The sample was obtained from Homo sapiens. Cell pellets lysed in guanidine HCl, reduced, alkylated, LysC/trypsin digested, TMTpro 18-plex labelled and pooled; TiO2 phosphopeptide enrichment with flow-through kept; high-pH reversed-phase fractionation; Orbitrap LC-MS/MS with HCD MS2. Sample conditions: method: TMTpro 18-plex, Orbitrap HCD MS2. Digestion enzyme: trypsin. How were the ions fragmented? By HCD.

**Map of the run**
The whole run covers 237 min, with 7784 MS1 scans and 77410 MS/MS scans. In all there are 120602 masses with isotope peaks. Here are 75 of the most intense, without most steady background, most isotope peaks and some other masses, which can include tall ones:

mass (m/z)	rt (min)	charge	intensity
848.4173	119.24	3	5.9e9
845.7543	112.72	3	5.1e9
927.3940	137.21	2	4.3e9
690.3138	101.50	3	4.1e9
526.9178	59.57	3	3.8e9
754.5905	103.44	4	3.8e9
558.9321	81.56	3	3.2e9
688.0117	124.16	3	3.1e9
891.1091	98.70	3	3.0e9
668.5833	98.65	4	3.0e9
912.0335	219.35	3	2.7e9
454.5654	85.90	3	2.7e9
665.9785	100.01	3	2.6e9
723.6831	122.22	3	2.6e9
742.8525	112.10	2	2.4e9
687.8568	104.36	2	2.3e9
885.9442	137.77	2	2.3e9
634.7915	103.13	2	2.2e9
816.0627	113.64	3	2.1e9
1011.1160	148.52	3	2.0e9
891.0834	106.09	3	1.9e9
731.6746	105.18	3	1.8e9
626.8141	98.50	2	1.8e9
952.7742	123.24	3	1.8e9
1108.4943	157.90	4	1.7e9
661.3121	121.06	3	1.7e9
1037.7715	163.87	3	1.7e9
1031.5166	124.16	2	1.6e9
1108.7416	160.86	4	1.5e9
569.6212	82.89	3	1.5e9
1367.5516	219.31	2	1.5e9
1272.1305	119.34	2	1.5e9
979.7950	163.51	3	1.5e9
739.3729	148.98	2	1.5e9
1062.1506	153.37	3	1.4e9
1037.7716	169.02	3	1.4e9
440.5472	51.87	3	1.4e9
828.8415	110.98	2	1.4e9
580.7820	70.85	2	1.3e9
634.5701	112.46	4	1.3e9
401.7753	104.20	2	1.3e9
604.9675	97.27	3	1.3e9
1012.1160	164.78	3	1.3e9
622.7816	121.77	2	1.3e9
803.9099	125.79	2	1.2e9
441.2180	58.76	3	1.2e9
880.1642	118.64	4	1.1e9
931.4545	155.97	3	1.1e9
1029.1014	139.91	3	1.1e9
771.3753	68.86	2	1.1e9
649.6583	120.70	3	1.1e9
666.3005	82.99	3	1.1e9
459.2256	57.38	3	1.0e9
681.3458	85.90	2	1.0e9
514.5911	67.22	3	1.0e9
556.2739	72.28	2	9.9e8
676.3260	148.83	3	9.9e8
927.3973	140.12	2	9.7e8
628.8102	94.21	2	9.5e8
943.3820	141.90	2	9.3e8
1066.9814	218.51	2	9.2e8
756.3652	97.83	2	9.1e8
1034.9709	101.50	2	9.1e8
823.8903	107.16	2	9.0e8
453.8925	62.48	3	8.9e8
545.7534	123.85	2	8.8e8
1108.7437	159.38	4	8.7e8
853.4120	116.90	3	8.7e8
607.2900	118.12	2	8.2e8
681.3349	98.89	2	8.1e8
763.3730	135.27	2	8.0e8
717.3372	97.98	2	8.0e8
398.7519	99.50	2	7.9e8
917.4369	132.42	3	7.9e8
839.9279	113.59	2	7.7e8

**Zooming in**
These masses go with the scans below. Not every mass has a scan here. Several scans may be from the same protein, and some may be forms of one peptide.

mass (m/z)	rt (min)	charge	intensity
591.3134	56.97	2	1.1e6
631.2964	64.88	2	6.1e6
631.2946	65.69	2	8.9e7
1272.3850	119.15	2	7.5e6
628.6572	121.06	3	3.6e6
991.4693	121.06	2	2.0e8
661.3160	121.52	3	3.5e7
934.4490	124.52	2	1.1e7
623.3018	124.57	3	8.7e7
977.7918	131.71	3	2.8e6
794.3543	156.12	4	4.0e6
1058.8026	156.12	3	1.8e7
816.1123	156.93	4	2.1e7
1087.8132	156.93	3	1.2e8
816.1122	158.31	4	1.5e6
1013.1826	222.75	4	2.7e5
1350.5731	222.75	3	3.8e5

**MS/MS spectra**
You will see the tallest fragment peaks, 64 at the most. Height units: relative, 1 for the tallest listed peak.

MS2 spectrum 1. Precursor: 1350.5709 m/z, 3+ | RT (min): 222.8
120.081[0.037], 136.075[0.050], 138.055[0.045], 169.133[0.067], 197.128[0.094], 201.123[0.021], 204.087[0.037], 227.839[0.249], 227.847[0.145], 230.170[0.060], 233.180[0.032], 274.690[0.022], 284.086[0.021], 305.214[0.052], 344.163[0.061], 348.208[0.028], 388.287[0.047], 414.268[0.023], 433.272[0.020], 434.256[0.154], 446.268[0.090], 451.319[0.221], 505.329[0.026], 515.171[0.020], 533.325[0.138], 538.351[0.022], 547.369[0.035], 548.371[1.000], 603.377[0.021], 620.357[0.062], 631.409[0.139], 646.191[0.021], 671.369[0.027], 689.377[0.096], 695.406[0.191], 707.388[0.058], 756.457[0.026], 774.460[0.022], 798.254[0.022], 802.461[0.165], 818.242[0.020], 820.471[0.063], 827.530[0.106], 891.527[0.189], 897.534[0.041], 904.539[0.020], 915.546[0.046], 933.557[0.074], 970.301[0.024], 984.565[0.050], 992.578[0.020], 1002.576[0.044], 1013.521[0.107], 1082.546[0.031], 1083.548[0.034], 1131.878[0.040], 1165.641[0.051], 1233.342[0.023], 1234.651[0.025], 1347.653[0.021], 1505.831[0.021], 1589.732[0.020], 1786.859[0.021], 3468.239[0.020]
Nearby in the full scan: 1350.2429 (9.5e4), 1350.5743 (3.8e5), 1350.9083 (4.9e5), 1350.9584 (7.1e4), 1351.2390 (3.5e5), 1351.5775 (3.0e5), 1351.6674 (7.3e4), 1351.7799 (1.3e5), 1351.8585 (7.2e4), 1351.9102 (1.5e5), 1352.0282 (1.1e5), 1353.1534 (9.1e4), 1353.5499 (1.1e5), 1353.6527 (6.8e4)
Peak assignments:
548.371  y2
451.319  y1
695.406  y3
891.527  y5
802.461  b5-H2O
434.256  b1
631.409  y3-CH4SO
533.325  b2
827.530  y5-CH4SO
689.377  b4-H2O
197.128  internal-PV
446.268  y5++
933.557  b6
169.133  internal-PV-CO
820.471  b5
620.357  b3
344.163  internal-PVM[Oxidation]
707.388  b4
305.214  intact tag
1165.641  b8-H3PO4
136.075  Y immonium
915.546  b6-H2O
1002.576  b7-H3PO4
1083.548  b7-H2O isotope
1082.546  b7-H2O
348.208  y3++
505.329  a2
414.268  y5-CH4SO++
274.690  y2++
201.123  internal-SL
992.578  y6
1589.732  b11-H3PO4
Suggested sequence: [TMTpro]-EVSSLLS[Phospho]YT[Phospho]QDLTGDGDGEDGDGS[Phospho]DTPVM[Oxidation]PK[TMTpro], toss-up or [TMTpro]-EVSSLLS[Phospho]YT[Phospho]QDLT[Phospho]GDGDGEDGDGSDTPVM[Oxidation]PK[TMTpro], long shot or [TMTpro]-EVSSLLS[Phospho]YTQDLT[Phospho]GDGDGEDGDGS[Phospho]DTPVM[Oxidation]PK[TMTpro], long shot
The doubt is over which residue is modified.
Protein: DNA (cytosine-5)-methyltransferase 3B (DNMT3B, Q9UBC3)

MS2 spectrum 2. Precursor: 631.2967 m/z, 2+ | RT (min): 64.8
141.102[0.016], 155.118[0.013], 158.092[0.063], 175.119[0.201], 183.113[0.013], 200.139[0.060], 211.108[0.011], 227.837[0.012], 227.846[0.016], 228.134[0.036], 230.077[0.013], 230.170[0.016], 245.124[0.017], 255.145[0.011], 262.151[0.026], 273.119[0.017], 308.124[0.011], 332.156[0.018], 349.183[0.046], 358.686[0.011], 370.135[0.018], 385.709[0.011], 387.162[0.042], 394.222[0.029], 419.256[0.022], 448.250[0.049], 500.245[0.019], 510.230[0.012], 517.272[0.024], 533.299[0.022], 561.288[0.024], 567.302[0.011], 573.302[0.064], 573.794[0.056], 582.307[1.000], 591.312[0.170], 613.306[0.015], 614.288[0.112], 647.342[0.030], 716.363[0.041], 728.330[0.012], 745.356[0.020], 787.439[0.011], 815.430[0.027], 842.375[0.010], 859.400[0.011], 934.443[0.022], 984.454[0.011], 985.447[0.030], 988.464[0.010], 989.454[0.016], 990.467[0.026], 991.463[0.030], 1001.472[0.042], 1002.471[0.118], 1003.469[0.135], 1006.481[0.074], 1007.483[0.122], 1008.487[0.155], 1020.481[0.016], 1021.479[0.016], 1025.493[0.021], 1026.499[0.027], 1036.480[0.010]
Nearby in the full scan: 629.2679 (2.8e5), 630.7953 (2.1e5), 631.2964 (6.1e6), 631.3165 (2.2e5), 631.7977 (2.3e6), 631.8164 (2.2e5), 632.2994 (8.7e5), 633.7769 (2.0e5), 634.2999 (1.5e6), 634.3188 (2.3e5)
Peak assignments:
582.307  precursor-H3PO4++
175.119  y1
158.092  y1-NH3
448.250  y4
349.183  y3
716.363  b4-H3PO4
647.342  b3
815.430  b5-H3PO4
262.151  y2
517.272  y5-H3PO4
419.256  b1
533.299  b2
745.356  y7-H3PO4
332.156  y3-NH3
245.124  y2-NH3
Suggested sequence: [TMTpro]-NNNS[Phospho]VSSR, very likely
Protein: DNA (cytosine-5)-methyltransferase 3B (DNMT3B, Q9UBC3)

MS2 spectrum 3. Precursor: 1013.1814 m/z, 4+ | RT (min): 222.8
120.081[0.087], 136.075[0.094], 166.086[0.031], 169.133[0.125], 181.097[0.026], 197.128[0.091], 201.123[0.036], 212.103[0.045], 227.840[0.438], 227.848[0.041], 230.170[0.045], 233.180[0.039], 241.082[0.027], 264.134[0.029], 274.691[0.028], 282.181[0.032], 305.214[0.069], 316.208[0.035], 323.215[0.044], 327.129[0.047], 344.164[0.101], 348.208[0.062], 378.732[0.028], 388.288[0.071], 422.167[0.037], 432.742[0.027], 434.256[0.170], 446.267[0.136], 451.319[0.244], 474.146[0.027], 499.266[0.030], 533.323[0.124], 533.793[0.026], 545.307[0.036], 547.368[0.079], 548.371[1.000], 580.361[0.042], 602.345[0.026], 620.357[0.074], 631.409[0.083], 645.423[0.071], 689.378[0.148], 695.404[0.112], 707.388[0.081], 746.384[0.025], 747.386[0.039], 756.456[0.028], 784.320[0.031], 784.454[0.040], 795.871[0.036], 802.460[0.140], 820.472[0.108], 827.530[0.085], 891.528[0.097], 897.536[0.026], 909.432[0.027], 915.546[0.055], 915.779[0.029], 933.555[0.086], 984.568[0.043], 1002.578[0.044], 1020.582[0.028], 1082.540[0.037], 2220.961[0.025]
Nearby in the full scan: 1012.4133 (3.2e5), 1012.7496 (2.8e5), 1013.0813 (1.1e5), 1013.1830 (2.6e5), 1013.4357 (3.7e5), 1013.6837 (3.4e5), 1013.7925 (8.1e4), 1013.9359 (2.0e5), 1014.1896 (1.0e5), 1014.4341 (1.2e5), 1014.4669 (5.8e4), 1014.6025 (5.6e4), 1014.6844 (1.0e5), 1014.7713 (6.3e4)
Peak assignments:
548.371  y2
451.319  y1
434.256  b1
689.378  b4-H2O
802.460  b5-H2O
446.267  y5++
169.133  internal-PV-CO
533.323  b2
695.404  y3
820.472  b5
344.164  internal-PVM[Oxidation]
891.528  y5
136.075  Y immonium
197.128  internal-PV
933.555  b6
827.530  y5-CH4SO
631.409  y3-CH4SO
707.388  b4
620.357  b3
305.214  intact tag
348.208  y3++
915.546  b6-H2O
1002.578  b7-H2O
201.123  internal-SL
316.208  y3-CH4SO++
274.691  y2++
1020.582  b7
602.345  b3-H2O
Suggested sequence: [TMTpro]-EVSSLLSYT[Phospho]QDLTGDGDGEDGDGS[Phospho]DT[Phospho]PVM[Oxidation]PK[TMTpro], long shot or [TMTpro]-EVSSLLS[Phospho]YTQDLTGDGDGEDGDGS[Phospho]DT[Phospho]PVM[Oxidation]PK[TMTpro], long shot or [TMTpro]-EVSSLLS[Phospho]YT[Phospho]QDLTGDGDGEDGDGSDT[Phospho]PVM[Oxidation]PK[TMTpro], long shot or [TMTpro]-EVSSLLSYTQDLT[Phospho]GDGDGEDGDGS[Phospho]DT[Phospho]PVM[Oxidation]PK[TMTpro], long shot
The doubt is over which residue is modified.
Protein: DNA (cytosine-5)-methyltransferase 3B (DNMT3B, Q9UBC3), if the peptide is right

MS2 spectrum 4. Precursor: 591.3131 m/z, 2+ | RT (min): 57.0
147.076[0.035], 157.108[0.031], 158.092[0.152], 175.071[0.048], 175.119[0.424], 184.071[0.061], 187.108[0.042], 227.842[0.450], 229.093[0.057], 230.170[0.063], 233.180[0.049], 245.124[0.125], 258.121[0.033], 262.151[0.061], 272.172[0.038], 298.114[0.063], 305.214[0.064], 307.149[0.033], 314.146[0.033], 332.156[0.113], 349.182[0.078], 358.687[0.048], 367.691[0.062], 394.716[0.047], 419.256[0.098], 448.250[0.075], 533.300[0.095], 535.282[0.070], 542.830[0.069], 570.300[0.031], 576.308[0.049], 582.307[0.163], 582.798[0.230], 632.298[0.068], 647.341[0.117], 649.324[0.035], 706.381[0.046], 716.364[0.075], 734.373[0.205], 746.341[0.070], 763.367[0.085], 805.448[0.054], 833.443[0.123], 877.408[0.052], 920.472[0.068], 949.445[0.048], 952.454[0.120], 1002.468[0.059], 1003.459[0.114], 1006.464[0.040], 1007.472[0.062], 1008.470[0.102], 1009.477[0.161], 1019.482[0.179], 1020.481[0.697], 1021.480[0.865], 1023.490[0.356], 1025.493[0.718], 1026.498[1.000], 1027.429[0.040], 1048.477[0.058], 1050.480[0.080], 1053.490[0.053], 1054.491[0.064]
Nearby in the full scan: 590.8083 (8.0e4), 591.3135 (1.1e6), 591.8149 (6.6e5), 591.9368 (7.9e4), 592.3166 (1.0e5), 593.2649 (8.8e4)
Against scan 2, the neutral mass is about 79.97 Da lighter. Recurring here: that scan's b1, b2, b3, y1, y2, y3 and y4.
Peak assignments:
175.119  y1
582.798  precursor-NH3++
734.373  b4
582.307  precursor-H2O++
158.092  y1-NH3
245.124  y2-NH3
833.443  b5
647.341  b3
332.156  y3-NH3
419.256  b1
533.300  b2
763.367  y7
349.182  y3
448.250  y4
716.364  b4-H2O
535.282  y5
746.341  y7-NH3
920.472  b6
632.298  y6-NH3
305.214  intact tag
262.151  y2
805.448  a5
706.381  a4
649.324  y6
157.108  y1-H2O
Suggested sequence: [TMTpro]-NNNSVSSR, near certain
Protein: DNA (cytosine-5)-methyltransferase 3B (DNMT3B, Q9UBC3)

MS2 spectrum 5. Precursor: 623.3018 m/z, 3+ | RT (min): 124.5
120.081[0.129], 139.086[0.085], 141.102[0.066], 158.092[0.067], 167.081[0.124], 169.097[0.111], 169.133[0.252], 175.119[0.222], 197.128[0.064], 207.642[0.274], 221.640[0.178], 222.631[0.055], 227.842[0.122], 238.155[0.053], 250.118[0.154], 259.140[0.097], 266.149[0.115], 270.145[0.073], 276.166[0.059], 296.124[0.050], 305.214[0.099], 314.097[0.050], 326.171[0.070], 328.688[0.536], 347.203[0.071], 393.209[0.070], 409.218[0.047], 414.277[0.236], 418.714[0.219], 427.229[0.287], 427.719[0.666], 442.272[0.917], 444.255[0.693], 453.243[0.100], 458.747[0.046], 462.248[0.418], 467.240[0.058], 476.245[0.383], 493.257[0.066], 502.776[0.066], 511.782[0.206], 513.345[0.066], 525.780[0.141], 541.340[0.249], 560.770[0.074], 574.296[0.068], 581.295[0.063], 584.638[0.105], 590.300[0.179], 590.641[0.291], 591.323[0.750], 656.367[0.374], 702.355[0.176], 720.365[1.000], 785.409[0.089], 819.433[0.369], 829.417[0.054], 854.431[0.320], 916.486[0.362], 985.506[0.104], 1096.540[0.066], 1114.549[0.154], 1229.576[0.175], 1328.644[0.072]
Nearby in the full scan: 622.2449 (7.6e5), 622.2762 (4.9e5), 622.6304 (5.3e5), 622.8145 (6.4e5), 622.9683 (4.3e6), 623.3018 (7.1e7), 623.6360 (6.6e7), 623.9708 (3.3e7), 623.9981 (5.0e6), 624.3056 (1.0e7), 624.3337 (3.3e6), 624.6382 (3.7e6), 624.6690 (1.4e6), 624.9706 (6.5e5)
Peak assignments:
720.365  y6
442.272  b1
591.323  y5
444.255  y4
427.719  b5-H3PO4++
328.688  b3++
476.245  b6-H3PO4++
656.367  b3
819.433  y7
916.486  y8
854.431  b5-H3PO4
590.641  precursor-H3PO4+++
427.229  y4-NH3
169.133  internal-PV-CO
541.340  b2
414.277  a1
175.119  y1
590.300  b8-H3PO4++
221.640  b1++
702.355  y6-H2O
1229.576  y11-H3PO4
1114.549  y10-H3PO4
525.780  b7-H3PO4++
120.081  F immonium
169.097  internal-PA
985.506  y9-H3PO4
305.214  intact tag
259.140  y2-NH3
785.409  b4
270.145  internal-PAT
1328.644  y12-H3PO4
347.203  y3
326.171  internal-PVE
393.209  b4++
574.296  y5-NH3
158.092  y1-NH3
513.345  a2
493.257  y9-H3PO4++
141.102  internal-PA-CO
197.128  internal-PV
276.166  y2
222.631  y4++
458.747  y8++
Suggested sequence: [TMTpro]-HVDES[Phospho]PVEFPATR, near certain
Protein: DNA (cytosine-5)-methyltransferase 3B (DNMT3B, Q9UBC3)

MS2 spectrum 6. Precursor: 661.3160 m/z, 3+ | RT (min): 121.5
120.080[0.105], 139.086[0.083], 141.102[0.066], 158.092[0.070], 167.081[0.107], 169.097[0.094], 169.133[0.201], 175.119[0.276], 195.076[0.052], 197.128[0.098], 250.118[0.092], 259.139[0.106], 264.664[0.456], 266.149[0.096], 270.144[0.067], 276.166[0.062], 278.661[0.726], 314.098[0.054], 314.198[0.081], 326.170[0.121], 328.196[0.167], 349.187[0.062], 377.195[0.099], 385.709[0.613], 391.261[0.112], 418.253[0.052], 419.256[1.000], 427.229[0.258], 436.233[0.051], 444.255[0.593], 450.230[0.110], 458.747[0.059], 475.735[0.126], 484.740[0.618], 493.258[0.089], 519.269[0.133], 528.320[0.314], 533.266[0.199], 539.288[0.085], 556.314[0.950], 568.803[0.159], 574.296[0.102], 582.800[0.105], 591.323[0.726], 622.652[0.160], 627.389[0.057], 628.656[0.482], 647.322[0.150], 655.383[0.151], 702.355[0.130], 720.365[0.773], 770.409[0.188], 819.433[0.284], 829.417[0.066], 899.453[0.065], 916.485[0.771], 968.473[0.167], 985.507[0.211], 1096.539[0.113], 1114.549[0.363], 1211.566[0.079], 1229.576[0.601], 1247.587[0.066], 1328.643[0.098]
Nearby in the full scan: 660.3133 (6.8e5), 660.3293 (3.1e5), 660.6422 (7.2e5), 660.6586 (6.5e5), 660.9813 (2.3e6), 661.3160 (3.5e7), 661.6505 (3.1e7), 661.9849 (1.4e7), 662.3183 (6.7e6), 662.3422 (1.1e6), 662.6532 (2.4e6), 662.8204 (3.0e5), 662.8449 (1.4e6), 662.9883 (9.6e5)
Against scan 5, the neutral mass is about 114.04 Da heavier. Recurring here: scan 5's y1, y2, y4, y5, y6, y7, y8 and y8++. Shifted by that mass, divided by the ion's charge: that scan's b1 to 556.314 (b2 here), b1++ to 278.661 (b2++ here), b2 to 655.383 (b3 here), b3 to 770.409 (b4 here), b3++ to 385.709 (b4++ here).
Peak assignments:
419.256  b1
556.314  b2
720.365  y6
916.485  y8
278.661  b2++
591.323  y5
484.740  b6-H3PO4++
385.709  b4++
1229.576  y11-H3PO4
444.255  y4
628.656  precursor-H3PO4+++
1114.549  y10-H3PO4
528.320  a2
819.433  y7
175.119  y1
427.229  y4-NH3
985.507  y9-H3PO4
169.133  internal-PV-CO
533.266  b7-H3PO4++
770.409  b4
968.473  b6-H3PO4
328.196  b3++
655.383  b3
647.322  b9-H3PO4++
702.355  y6-H2O
326.170  internal-PVE
391.261  a1
450.230  b5++
259.139  y2-NH3
582.800  b8-H3PO4++
120.080  F immonium
574.296  y5-NH3
377.195  b4-NH3++
197.128  internal-PV
1328.643  y12-H3PO4
169.097  internal-PA
493.258  y9-H3PO4++
539.288  b2-NH3
158.092  y1-NH3
270.144  internal-PAT
141.102  internal-PA-CO
899.453  b5
276.166  y2
458.747  y8++
627.389  a3
Suggested sequence: [TMTpro]-NHVDES[Phospho]PVEFPATR, near certain
Protein: DNA (cytosine-5)-methyltransferase 3B (DNMT3B, Q9UBC3)

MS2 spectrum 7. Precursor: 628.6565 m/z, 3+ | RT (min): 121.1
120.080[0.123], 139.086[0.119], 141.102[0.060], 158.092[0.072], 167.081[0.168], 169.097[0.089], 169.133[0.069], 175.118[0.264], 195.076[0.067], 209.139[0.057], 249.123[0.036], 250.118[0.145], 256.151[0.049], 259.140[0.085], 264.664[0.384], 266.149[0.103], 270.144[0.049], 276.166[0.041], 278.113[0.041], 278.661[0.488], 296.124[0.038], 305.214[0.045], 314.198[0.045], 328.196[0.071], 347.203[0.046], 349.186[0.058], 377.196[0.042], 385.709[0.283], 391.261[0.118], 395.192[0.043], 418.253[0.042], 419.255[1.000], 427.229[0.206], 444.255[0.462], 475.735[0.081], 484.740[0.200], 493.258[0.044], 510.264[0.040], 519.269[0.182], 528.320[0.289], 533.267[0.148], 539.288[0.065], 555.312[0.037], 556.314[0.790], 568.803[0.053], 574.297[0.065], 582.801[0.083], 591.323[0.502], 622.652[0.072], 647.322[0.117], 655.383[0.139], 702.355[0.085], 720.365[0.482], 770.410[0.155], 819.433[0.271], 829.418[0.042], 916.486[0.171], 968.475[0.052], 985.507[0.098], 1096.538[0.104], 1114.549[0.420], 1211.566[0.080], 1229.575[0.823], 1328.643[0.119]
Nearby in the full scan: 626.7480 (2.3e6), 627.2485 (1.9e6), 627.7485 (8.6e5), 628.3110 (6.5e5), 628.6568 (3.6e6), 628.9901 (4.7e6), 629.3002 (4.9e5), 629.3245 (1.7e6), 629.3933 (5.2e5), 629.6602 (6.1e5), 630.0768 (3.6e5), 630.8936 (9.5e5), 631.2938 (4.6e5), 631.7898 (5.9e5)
Relative to scan 6, this peptide measures about 97.98 Da lighter. Shared peaks include that scan's b4++, y1, y2, y4, y5, y6, y7 and y8.
Peak assignments:
419.255  b1
1229.575  y11
556.314  b2
591.323  y5
278.661  b2++
720.365  y6
444.255  y4
1114.549  y10
528.320  a2
385.709  b4++
819.433  y7
175.118  y1
427.229  y4-NH3
484.740  b6++
916.486  y8
167.081  internal-S[Dehydrated]P
770.410  b4
533.267  b7++
655.383  b3
120.080  F immonium
139.086  internal-S[Dehydrated]P-CO
1328.643  y12
391.261  a1
647.322  b9++
1096.538  y10-H2O
266.149  internal-S[Dehydrated]PV
985.507  y9
169.097  internal-PA
702.355  y6-H2O
259.140  y2-NH3
582.801  b8++
475.735  b6-H2O++
1211.566  y11-H2O
158.092  y1-NH3
622.652  precursor-H2O+++
328.196  b3++
574.297  y5-NH3
539.288  b2-NH3
141.102  internal-PA-CO
968.475  b6
270.144  internal-PAT
347.203  y3
305.214  intact tag
493.258  y9++
395.192  internal-ES[Dehydrated]PV
377.196  b4-NH3++
276.166  y2
278.113  internal-ES[Dehydrated]P-H2O
296.124  internal-ES[Dehydrated]P
Suggested sequence: [TMTpro]-NHVDES[Dehydrated]PVEFPATR, very likely
Protein: DNA (cytosine-5)-methyltransferase 3B (DNMT3B, Q9UBC3)

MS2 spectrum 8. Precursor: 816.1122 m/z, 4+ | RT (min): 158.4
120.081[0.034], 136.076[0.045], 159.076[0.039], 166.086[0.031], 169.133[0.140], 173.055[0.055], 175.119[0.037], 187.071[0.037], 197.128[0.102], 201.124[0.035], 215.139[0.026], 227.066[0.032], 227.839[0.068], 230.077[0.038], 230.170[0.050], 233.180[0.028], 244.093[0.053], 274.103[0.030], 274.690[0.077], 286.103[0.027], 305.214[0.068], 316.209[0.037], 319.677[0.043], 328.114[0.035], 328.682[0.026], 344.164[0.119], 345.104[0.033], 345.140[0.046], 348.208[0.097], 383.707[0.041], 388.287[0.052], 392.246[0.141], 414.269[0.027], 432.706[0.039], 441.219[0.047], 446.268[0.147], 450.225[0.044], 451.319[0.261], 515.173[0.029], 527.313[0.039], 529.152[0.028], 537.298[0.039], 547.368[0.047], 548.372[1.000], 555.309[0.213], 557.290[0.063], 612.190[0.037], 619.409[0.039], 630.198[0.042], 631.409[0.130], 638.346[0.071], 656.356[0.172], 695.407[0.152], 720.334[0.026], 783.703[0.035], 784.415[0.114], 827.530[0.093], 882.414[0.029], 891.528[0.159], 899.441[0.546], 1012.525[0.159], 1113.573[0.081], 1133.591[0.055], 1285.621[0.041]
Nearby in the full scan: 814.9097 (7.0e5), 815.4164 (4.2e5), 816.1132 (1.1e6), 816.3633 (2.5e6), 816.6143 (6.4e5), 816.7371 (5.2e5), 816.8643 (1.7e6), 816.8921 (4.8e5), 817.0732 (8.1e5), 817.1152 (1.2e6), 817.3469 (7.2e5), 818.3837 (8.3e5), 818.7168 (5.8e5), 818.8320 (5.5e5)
Peak assignments:
548.372  y2
899.441  b5
451.319  y1
555.309  b2
656.356  b3
891.528  y5
1012.525  b6
695.407  y3
446.268  y5++
392.246  b1
169.133  internal-PV-CO
631.409  y3-CH4SO
344.164  internal-PVM[Oxidation]
784.415  b4
197.128  internal-PV
348.208  y3++
827.530  y5-CH4SO
1113.573  b7
274.690  y2++
638.346  b3-H2O
305.214  intact tag
173.055  internal-GD
244.093  internal-QD
441.219  internal-PVM[Oxidation]P
345.140  internal-TQD
136.076  Y immonium
1285.621  b9
159.076  internal-TG
527.313  a2
537.298  b2-H2O
230.077  internal-GDG
187.071  internal-GE
316.209  y3-CH4SO++
345.104  internal-GDGD
274.103  internal-TGD
882.414  b5-NH3
414.269  y5-CH4SO++
215.139  internal-LT
Suggested sequence: [TMTpro]-SYTQDLTGDGDGEDGDGSDT[Phospho]PVM[Oxidation]PK[TMTpro], toss-up or [TMTpro]-SYTQDLTGDGDGEDGDGS[Phospho]DTPVM[Oxidation]PK[TMTpro], toss-up
The doubt is over which residue is modified.
Protein: DNA (cytosine-5)-methyltransferase 3B (DNMT3B, Q9UBC3)

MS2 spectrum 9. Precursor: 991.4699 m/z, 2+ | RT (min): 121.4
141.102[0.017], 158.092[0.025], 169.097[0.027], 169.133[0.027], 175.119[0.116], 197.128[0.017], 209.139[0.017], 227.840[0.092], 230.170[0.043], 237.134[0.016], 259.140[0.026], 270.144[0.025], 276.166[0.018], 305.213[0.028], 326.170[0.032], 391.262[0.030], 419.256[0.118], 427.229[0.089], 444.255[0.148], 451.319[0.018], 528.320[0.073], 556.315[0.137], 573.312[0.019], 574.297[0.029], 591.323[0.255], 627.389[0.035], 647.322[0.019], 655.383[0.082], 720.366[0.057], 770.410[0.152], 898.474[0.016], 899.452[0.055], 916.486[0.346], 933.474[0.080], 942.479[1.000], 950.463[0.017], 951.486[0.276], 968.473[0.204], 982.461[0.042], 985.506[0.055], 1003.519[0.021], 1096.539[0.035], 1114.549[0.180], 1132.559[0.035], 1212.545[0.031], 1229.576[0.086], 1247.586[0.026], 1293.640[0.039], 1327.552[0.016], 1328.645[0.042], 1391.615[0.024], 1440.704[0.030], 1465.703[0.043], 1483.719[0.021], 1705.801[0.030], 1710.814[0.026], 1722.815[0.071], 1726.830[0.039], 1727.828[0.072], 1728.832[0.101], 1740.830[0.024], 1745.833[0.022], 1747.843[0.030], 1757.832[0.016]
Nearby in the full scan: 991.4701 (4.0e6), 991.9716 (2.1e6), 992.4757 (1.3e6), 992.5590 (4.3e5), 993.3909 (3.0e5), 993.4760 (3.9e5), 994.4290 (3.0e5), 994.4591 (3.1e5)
Same neutral mass as scan 6, at another charge and at about the same time. Recurring here: scan 6's b4, b5, y1, y2, y4, y5, y6 and y8.
Peak assignments:
942.479  precursor-H3PO4++
916.486  y8
591.323  y5
968.473  b6-H3PO4
1114.549  y10-H3PO4
770.410  b4
444.255  y4
556.315  b2
419.256  b1
175.119  y1
427.229  y4-NH3
1229.576  y11-H3PO4
655.383  b3
528.320  a2
720.366  y6
899.452  b5
985.506  y9-H3PO4
1465.703  y13-H3PO4
982.461  precursor-H2O++
1328.645  y12-H3PO4
1293.640  b9-H3PO4
627.389  a3
326.170  internal-PVE
391.262  a1
1440.704  b10-H3PO4
574.297  y5-NH3
305.213  intact tag
169.097  internal-PA
169.133  internal-PV-CO
259.140  y2-NH3
158.092  y1-NH3
270.144  internal-PAT
1391.615  b9
573.312  y5-H2O
647.322  b9-H3PO4++
276.166  y2
197.128  internal-PV
141.102  internal-PA-CO
209.139  internal-HV-CO
237.134  internal-HV
898.474  y8-H2O
1327.552  y11
Suggested sequence: [TMTpro]-NHVDES[Phospho]PVEFPATR, near certain
Protein: DNA (cytosine-5)-methyltransferase 3B (DNMT3B, Q9UBC3)

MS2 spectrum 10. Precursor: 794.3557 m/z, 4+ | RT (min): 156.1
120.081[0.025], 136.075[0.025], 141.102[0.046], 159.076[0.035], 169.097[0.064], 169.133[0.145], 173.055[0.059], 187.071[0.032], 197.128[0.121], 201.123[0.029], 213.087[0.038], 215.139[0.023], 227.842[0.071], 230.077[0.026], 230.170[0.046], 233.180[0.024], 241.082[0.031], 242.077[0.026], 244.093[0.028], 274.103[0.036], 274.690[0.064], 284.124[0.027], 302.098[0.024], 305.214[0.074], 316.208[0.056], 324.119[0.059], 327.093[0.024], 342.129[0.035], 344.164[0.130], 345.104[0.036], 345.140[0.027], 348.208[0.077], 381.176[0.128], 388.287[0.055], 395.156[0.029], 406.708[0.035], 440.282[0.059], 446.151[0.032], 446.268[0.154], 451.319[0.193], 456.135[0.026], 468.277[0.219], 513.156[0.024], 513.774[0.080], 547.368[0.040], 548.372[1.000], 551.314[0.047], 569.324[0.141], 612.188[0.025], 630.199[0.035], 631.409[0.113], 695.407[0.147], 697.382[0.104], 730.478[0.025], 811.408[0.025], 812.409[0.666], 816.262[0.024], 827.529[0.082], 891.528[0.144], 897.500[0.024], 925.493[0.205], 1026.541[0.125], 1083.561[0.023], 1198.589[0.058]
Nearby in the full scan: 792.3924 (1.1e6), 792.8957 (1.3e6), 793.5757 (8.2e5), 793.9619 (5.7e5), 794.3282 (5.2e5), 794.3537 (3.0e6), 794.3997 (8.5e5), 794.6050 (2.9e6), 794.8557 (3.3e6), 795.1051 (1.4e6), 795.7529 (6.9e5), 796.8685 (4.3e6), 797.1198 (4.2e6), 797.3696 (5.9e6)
Peak assignments:
548.372  y2
812.409  b4
468.277  b1
925.493  b5
451.319  y1
446.268  y5++
695.407  y3
169.133  internal-PV-CO
891.528  y5
569.324  b2
344.164  internal-PVM[Oxidation]
1026.541  b6
197.128  internal-PV
631.409  y3-CH4SO
697.382  b3
827.529  y5-CH4SO
348.208  y3++
305.214  intact tag
274.690  y2++
440.282  a1
173.055  internal-GD
1198.589  b8
316.208  y3-CH4SO++
551.314  b2-H2O
345.104  internal-GDGD
274.103  internal-TGD
159.076  internal-TG
187.071  internal-GE
244.093  internal-QD
345.140  internal-TQD
230.077  internal-GDG
136.075  Y immonium
730.478  y4-CH4SO
897.500  a5
302.098  internal-DGE
1083.561  b7
215.139  internal-LT
Suggested sequence: [TMTpro]-YTQDLTGDGDGEDGDGSDT[Phospho]PVM[Oxidation]PK[TMTpro], toss-up or [TMTpro]-YTQDLTGDGDGEDGDGS[Phospho]DTPVM[Oxidation]PK[TMTpro], toss-up
The doubt is over which residue is modified.
Protein: DNA (cytosine-5)-methyltransferase 3B (DNMT3B, Q9UBC3)

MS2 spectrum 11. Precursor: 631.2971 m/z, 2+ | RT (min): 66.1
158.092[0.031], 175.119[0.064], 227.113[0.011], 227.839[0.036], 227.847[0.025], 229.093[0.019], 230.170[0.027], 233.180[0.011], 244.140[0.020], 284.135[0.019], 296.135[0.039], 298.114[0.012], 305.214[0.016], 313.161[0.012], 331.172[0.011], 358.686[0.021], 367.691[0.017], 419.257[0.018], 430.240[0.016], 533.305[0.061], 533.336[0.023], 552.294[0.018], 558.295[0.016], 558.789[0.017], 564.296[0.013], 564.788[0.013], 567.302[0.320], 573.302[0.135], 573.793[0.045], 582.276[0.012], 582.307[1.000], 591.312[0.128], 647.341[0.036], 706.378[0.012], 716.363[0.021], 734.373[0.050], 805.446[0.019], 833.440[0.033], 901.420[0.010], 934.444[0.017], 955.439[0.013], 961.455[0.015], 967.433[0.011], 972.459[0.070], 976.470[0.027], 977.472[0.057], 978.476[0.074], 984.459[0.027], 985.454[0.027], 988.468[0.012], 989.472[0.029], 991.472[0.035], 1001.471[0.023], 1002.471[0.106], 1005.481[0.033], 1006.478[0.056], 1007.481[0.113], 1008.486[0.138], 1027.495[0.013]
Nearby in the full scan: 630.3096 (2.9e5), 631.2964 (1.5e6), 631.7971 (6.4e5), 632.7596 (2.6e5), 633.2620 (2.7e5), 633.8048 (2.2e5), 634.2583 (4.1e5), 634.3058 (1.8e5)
The same precursor as scan 2. A modification may sit on another residue here, which would move the fragments between the two sites. The peaks in common include scan 2's b1, b2, b3 and y1.
Peak assignments:
582.307  precursor-H3PO4++
175.119  y1
533.305  b2
734.373  b4
647.341  b3
833.440  b5
158.092  y1-NH3
716.363  b4-H2O
244.140  y2-H3PO4
229.093  internal-NN
805.446  a5
419.257  b1
305.214  intact tag
430.240  y4-H3PO4
706.378  a4
331.172  y3-H3PO4
Suggested sequence: [TMTpro]-NNNSVSS[Phospho]R, very likely or [TMTpro]-NNNSVS[Phospho]SR, long shot
The doubt is over which residue is modified.
Protein: DNA (cytosine-5)-methyltransferase 3B (DNMT3B, Q9UBC3)

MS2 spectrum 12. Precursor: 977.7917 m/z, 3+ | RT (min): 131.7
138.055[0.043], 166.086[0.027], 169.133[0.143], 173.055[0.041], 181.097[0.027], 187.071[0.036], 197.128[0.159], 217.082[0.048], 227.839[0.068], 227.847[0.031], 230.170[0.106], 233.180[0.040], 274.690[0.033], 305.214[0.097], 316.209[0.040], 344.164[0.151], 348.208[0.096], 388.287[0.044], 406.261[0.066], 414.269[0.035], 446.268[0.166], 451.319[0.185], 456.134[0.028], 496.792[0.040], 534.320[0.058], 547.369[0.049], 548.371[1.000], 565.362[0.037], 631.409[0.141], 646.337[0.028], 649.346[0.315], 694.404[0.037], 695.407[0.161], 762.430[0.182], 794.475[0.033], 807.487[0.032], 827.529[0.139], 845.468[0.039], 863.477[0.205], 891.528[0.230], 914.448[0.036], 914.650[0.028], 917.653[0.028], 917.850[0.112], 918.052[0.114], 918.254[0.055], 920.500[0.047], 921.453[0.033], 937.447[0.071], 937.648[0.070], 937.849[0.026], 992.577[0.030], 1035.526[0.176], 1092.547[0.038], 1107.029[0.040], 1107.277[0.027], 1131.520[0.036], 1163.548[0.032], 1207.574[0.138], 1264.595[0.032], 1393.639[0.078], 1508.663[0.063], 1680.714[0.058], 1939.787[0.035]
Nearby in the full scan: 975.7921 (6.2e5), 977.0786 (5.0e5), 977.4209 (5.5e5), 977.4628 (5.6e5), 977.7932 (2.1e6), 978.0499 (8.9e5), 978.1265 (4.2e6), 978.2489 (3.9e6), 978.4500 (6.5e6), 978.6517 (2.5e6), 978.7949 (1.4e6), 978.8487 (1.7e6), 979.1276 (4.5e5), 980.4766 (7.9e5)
Peak assignments:
548.371  y2
649.346  b3
891.528  y5
863.477  b5
451.319  y1
762.430  b4
1035.526  b7
446.268  y5++
695.407  y3
197.128  internal-PV
344.164  internal-PVM[Oxidation]
169.133  internal-PV-CO
631.409  y3-CH4SO
827.529  y5-CH4SO
1207.574  b9
305.214  intact tag
348.208  y3++
1393.639  b11
406.261  b1
1508.663  b12
1680.714  b14
534.320  b2
217.082  internal-DT
920.500  b6
173.055  internal-GD
316.209  y3-CH4SO++
496.792  y6++
845.468  b5-H2O
1092.547  b8
187.071  internal-GE
1939.787  b17
414.269  y5-CH4SO++
794.475  y4
274.690  y2++
1264.595  b10
992.577  y6
Suggested sequence: [TMTpro]-TQDLTGDGDGEDGDGSDTPVM[Oxidation]PK[TMTpro], near certain
Protein: DNA (cytosine-5)-methyltransferase 3B (DNMT3B, Q9UBC3)

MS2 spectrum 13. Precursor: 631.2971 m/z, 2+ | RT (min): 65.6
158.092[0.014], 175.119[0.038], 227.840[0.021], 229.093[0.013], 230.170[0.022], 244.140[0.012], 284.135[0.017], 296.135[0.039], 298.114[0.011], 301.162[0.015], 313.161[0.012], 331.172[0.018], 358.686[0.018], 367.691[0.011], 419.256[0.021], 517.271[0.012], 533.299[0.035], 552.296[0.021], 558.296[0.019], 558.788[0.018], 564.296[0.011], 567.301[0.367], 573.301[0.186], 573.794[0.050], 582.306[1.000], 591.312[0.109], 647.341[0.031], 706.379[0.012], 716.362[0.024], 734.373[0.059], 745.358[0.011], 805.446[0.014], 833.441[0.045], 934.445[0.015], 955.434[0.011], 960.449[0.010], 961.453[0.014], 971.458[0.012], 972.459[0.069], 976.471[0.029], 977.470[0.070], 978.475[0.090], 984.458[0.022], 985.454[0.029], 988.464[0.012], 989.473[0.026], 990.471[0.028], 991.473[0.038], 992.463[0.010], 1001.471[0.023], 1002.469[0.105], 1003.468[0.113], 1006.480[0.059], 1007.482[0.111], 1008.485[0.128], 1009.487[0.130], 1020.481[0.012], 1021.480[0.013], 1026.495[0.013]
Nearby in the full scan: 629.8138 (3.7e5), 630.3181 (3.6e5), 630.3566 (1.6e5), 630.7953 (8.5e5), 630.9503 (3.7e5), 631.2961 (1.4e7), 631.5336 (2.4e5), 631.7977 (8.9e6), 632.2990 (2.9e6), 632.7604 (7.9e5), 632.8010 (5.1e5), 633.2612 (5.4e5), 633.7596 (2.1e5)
Same precursor as scan 11. Shared peaks include scan 11's b1, b2, b3, b4, b5 and y1.
Peak assignments:
582.306  precursor-H3PO4++
734.373  b4
833.441  b5
175.119  y1
533.299  b2
647.341  b3
716.362  b4-H2O
419.256  b1
331.172  y3-H3PO4
158.092  y1-NH3
805.446  a5
706.379  a4
517.271  y5-H3PO4
244.140  y2-H3PO4
745.358  y7-H3PO4
Suggested sequence: [TMTpro]-NNNSVSS[Phospho]R, very likely or [TMTpro]-NNNSVS[Phospho]SR, long shot
The doubt is over which residue is modified.
Protein: DNA (cytosine-5)-methyltransferase 3B (DNMT3B, Q9UBC3)

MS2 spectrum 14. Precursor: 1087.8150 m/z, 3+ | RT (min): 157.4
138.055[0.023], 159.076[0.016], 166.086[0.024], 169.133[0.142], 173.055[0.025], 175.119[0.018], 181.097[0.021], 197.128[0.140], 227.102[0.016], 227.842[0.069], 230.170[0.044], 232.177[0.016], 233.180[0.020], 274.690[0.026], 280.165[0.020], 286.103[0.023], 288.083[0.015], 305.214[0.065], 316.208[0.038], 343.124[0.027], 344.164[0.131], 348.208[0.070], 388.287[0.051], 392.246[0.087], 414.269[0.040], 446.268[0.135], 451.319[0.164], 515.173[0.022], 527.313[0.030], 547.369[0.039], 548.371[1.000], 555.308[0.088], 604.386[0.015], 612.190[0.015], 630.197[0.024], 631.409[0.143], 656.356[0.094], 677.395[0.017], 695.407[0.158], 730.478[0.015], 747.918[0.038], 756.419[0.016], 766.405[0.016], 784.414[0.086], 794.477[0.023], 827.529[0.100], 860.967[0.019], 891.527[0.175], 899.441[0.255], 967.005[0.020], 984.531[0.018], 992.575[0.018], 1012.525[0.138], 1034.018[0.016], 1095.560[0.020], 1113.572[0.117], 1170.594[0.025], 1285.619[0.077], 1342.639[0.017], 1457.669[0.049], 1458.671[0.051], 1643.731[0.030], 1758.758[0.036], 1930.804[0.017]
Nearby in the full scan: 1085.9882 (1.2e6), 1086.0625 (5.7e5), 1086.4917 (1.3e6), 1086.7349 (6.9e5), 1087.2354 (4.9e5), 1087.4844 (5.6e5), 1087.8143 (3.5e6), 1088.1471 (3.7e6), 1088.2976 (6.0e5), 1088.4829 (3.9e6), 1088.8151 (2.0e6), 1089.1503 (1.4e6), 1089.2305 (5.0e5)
Relative to scan 12, this peptide measures about 330.07 Da heavier. The peaks in common include scan 12's y2, y2++, y3, y3++, y4, y5, y5++ and y6.
Peak assignments:
548.371  y2
899.441  b5
891.527  y5
451.319  y1
695.407  y3
631.409  y3-CH4SO
169.133  internal-PV-CO
197.128  internal-PV
1012.525  b6
446.268  y5++
344.164  internal-PVM[Oxidation]
1113.572  b7
827.529  y5-CH4SO
656.356  b3
555.308  b2
392.246  b1
784.414  b4
1285.619  b9
348.208  y3++
305.214  intact tag
1458.671  b11 isotope
1457.669  b11
414.269  y5-CH4SO++
316.208  y3-CH4SO++
1758.758  b14
1643.731  b13
527.313  a2
274.690  y2++
173.055  internal-GD
1170.594  b8
794.477  y4
1095.560  b7-H2O
984.531  a6
992.575  y6
1930.804  b16
1342.639  b10
677.395  y3-H2O
766.405  b4-H2O
756.419  a4
159.076  internal-TG
730.478  y4-CH4SO
288.083  internal-DGD
Suggested sequence: [TMTpro]-SYTQDLTGDGDGEDGDGS[Phospho]DTPVM[Oxidation]PK[TMTpro], very likely or [TMTpro]-SYTQDLTGDGDGEDGDGSDT[Phospho]PVM[Oxidation]PK[TMTpro], long shot
The doubt is over which residue is modified.
Protein: DNA (cytosine-5)-methyltransferase 3B (DNMT3B, Q9UBC3)

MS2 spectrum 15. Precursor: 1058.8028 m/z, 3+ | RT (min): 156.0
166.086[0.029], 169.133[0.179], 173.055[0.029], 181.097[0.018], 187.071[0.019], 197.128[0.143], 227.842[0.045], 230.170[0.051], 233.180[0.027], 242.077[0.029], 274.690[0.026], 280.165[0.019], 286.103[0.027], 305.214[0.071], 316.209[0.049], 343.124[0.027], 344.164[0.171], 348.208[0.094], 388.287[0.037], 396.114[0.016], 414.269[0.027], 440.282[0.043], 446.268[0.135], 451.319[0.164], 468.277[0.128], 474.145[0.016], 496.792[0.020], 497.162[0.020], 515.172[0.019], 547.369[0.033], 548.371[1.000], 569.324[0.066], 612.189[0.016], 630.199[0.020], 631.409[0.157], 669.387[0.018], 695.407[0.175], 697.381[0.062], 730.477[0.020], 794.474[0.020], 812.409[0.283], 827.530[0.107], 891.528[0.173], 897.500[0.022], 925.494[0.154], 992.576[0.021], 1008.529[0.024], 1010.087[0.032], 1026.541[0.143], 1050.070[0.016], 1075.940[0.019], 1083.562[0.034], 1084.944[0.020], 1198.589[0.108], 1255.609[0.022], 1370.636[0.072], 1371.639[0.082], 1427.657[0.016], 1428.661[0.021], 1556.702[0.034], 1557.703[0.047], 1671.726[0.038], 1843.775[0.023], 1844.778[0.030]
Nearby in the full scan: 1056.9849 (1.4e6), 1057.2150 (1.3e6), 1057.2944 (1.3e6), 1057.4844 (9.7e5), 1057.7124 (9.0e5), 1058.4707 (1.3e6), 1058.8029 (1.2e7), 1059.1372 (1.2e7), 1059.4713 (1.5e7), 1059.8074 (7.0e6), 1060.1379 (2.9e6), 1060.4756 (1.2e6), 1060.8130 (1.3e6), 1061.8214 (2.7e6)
Against scan 14, this peptide measures about 87.04 Da lighter. Recurring here: that scan's y2, y2++, y3, y3++, y4, y5, y5++ and y6. Moved by the same mass: scan 14's b2 to 468.277 (b1 here), b3 to 569.324 (b2 here), b4 to 697.381 (b3 here), b5 to 812.409 (b4 here), b6 to 925.494 (b5 here).
Peak assignments:
548.371  y2
812.409  b4
169.133  internal-PV-CO
695.407  y3
891.528  y5
344.164  internal-PVM[Oxidation]
451.319  y1
631.409  y3-CH4SO
925.494  b5
197.128  internal-PV
1026.541  b6
446.268  y5++
468.277  b1
1198.589  b8
827.530  y5-CH4SO
348.208  y3++
1371.639  b10 isotope
1370.636  b10
305.214  intact tag
569.324  b2
697.381  b3
316.209  y3-CH4SO++
1557.703  b12 isotope
440.282  a1
1671.726  b13
1083.562  b7
1556.702  b12
1844.778  b15 isotope
173.055  internal-GD
414.269  y5-CH4SO++
274.690  y2++
1008.529  b6-H2O
1843.775  b15
1255.609  b9
897.500  a5
992.576  y6
1428.661  b11 isotope
496.792  y6++
794.474  y4
730.477  y4-CH4SO
187.071  internal-GE
669.387  a3
1427.657  b11
Suggested sequence: [TMTpro]-YTQDLTGDGDGEDGDGS[Phospho]DTPVM[Oxidation]PK[TMTpro], very likely
Protein: DNA (cytosine-5)-methyltransferase 3B (DNMT3B, Q9UBC3)

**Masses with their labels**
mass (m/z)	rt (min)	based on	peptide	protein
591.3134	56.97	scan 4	[TMTpro]-NNNSVSSR	DNMT3B
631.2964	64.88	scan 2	[TMTpro]-NNNS[Phospho]VSSR	DNMT3B
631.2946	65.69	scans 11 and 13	[TMTpro]-NNNSVSS[Phospho]R (site uncertain)	DNMT3B
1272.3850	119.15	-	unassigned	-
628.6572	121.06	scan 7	[TMTpro]-NHVDES[Dehydrated]PVEFPATR	DNMT3B
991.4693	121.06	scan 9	[TMTpro]-NHVDES[Phospho]PVEFPATR	DNMT3B
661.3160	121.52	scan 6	[TMTpro]-NHVDES[Phospho]PVEFPATR	DNMT3B
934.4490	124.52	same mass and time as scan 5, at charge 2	[TMTpro]-HVDES[Phospho]PVEFPATR	DNMT3B
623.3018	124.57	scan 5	[TMTpro]-HVDES[Phospho]PVEFPATR	DNMT3B
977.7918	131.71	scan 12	[TMTpro]-TQDLTGDGDGEDGDGSDTPVM[Oxidation]PK[TMTpro]	DNMT3B
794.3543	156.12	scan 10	[TMTpro]-YTQDLTGDGDGEDGDGSDT[Phospho]PVM[Oxidation]PK[TMTpro] (site uncertain)	DNMT3B
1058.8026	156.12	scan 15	[TMTpro]-YTQDLTGDGDGEDGDGS[Phospho]DTPVM[Oxidation]PK[TMTpro]	DNMT3B
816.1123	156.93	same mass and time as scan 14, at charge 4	[TMTpro]-SYTQDLTGDGDGEDGDGS[Phospho]DTPVM[Oxidation]PK[TMTpro] (site uncertain)	DNMT3B
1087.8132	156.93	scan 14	[TMTpro]-SYTQDLTGDGDGEDGDGS[Phospho]DTPVM[Oxidation]PK[TMTpro] (site uncertain)	DNMT3B
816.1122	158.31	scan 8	[TMTpro]-SYTQDLTGDGDGEDGDGSDT[Phospho]PVM[Oxidation]PK[TMTpro] (site uncertain)	DNMT3B
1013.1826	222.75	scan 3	[TMTpro]-EVSSLLSYT[Phospho]QDLTGDGDGEDGDGS[Phospho]DT[Phospho]PVM[Oxidation]PK[TMTpro] (only a guess)	DNMT3B, if the peptide is right
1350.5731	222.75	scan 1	[TMTpro]-EVSSLLS[Phospho]YT[Phospho]QDLTGDGDGEDGDGS[Phospho]DTPVM[Oxidation]PK[TMTpro] (site uncertain)	DNMT3B

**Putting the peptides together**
- Scans 1, 2, 4, 5, 6, 7, 8, 9, 10, 11, 12, 13, 14 and 15: 7 peptides of DNA (cytosine-5)-methyltransferase 3B (DNMT3B, Q9UBC3). These scans cover residues 59-89, 107-114 and 131-144 of its 853 residues. Scan 3 may belong here too.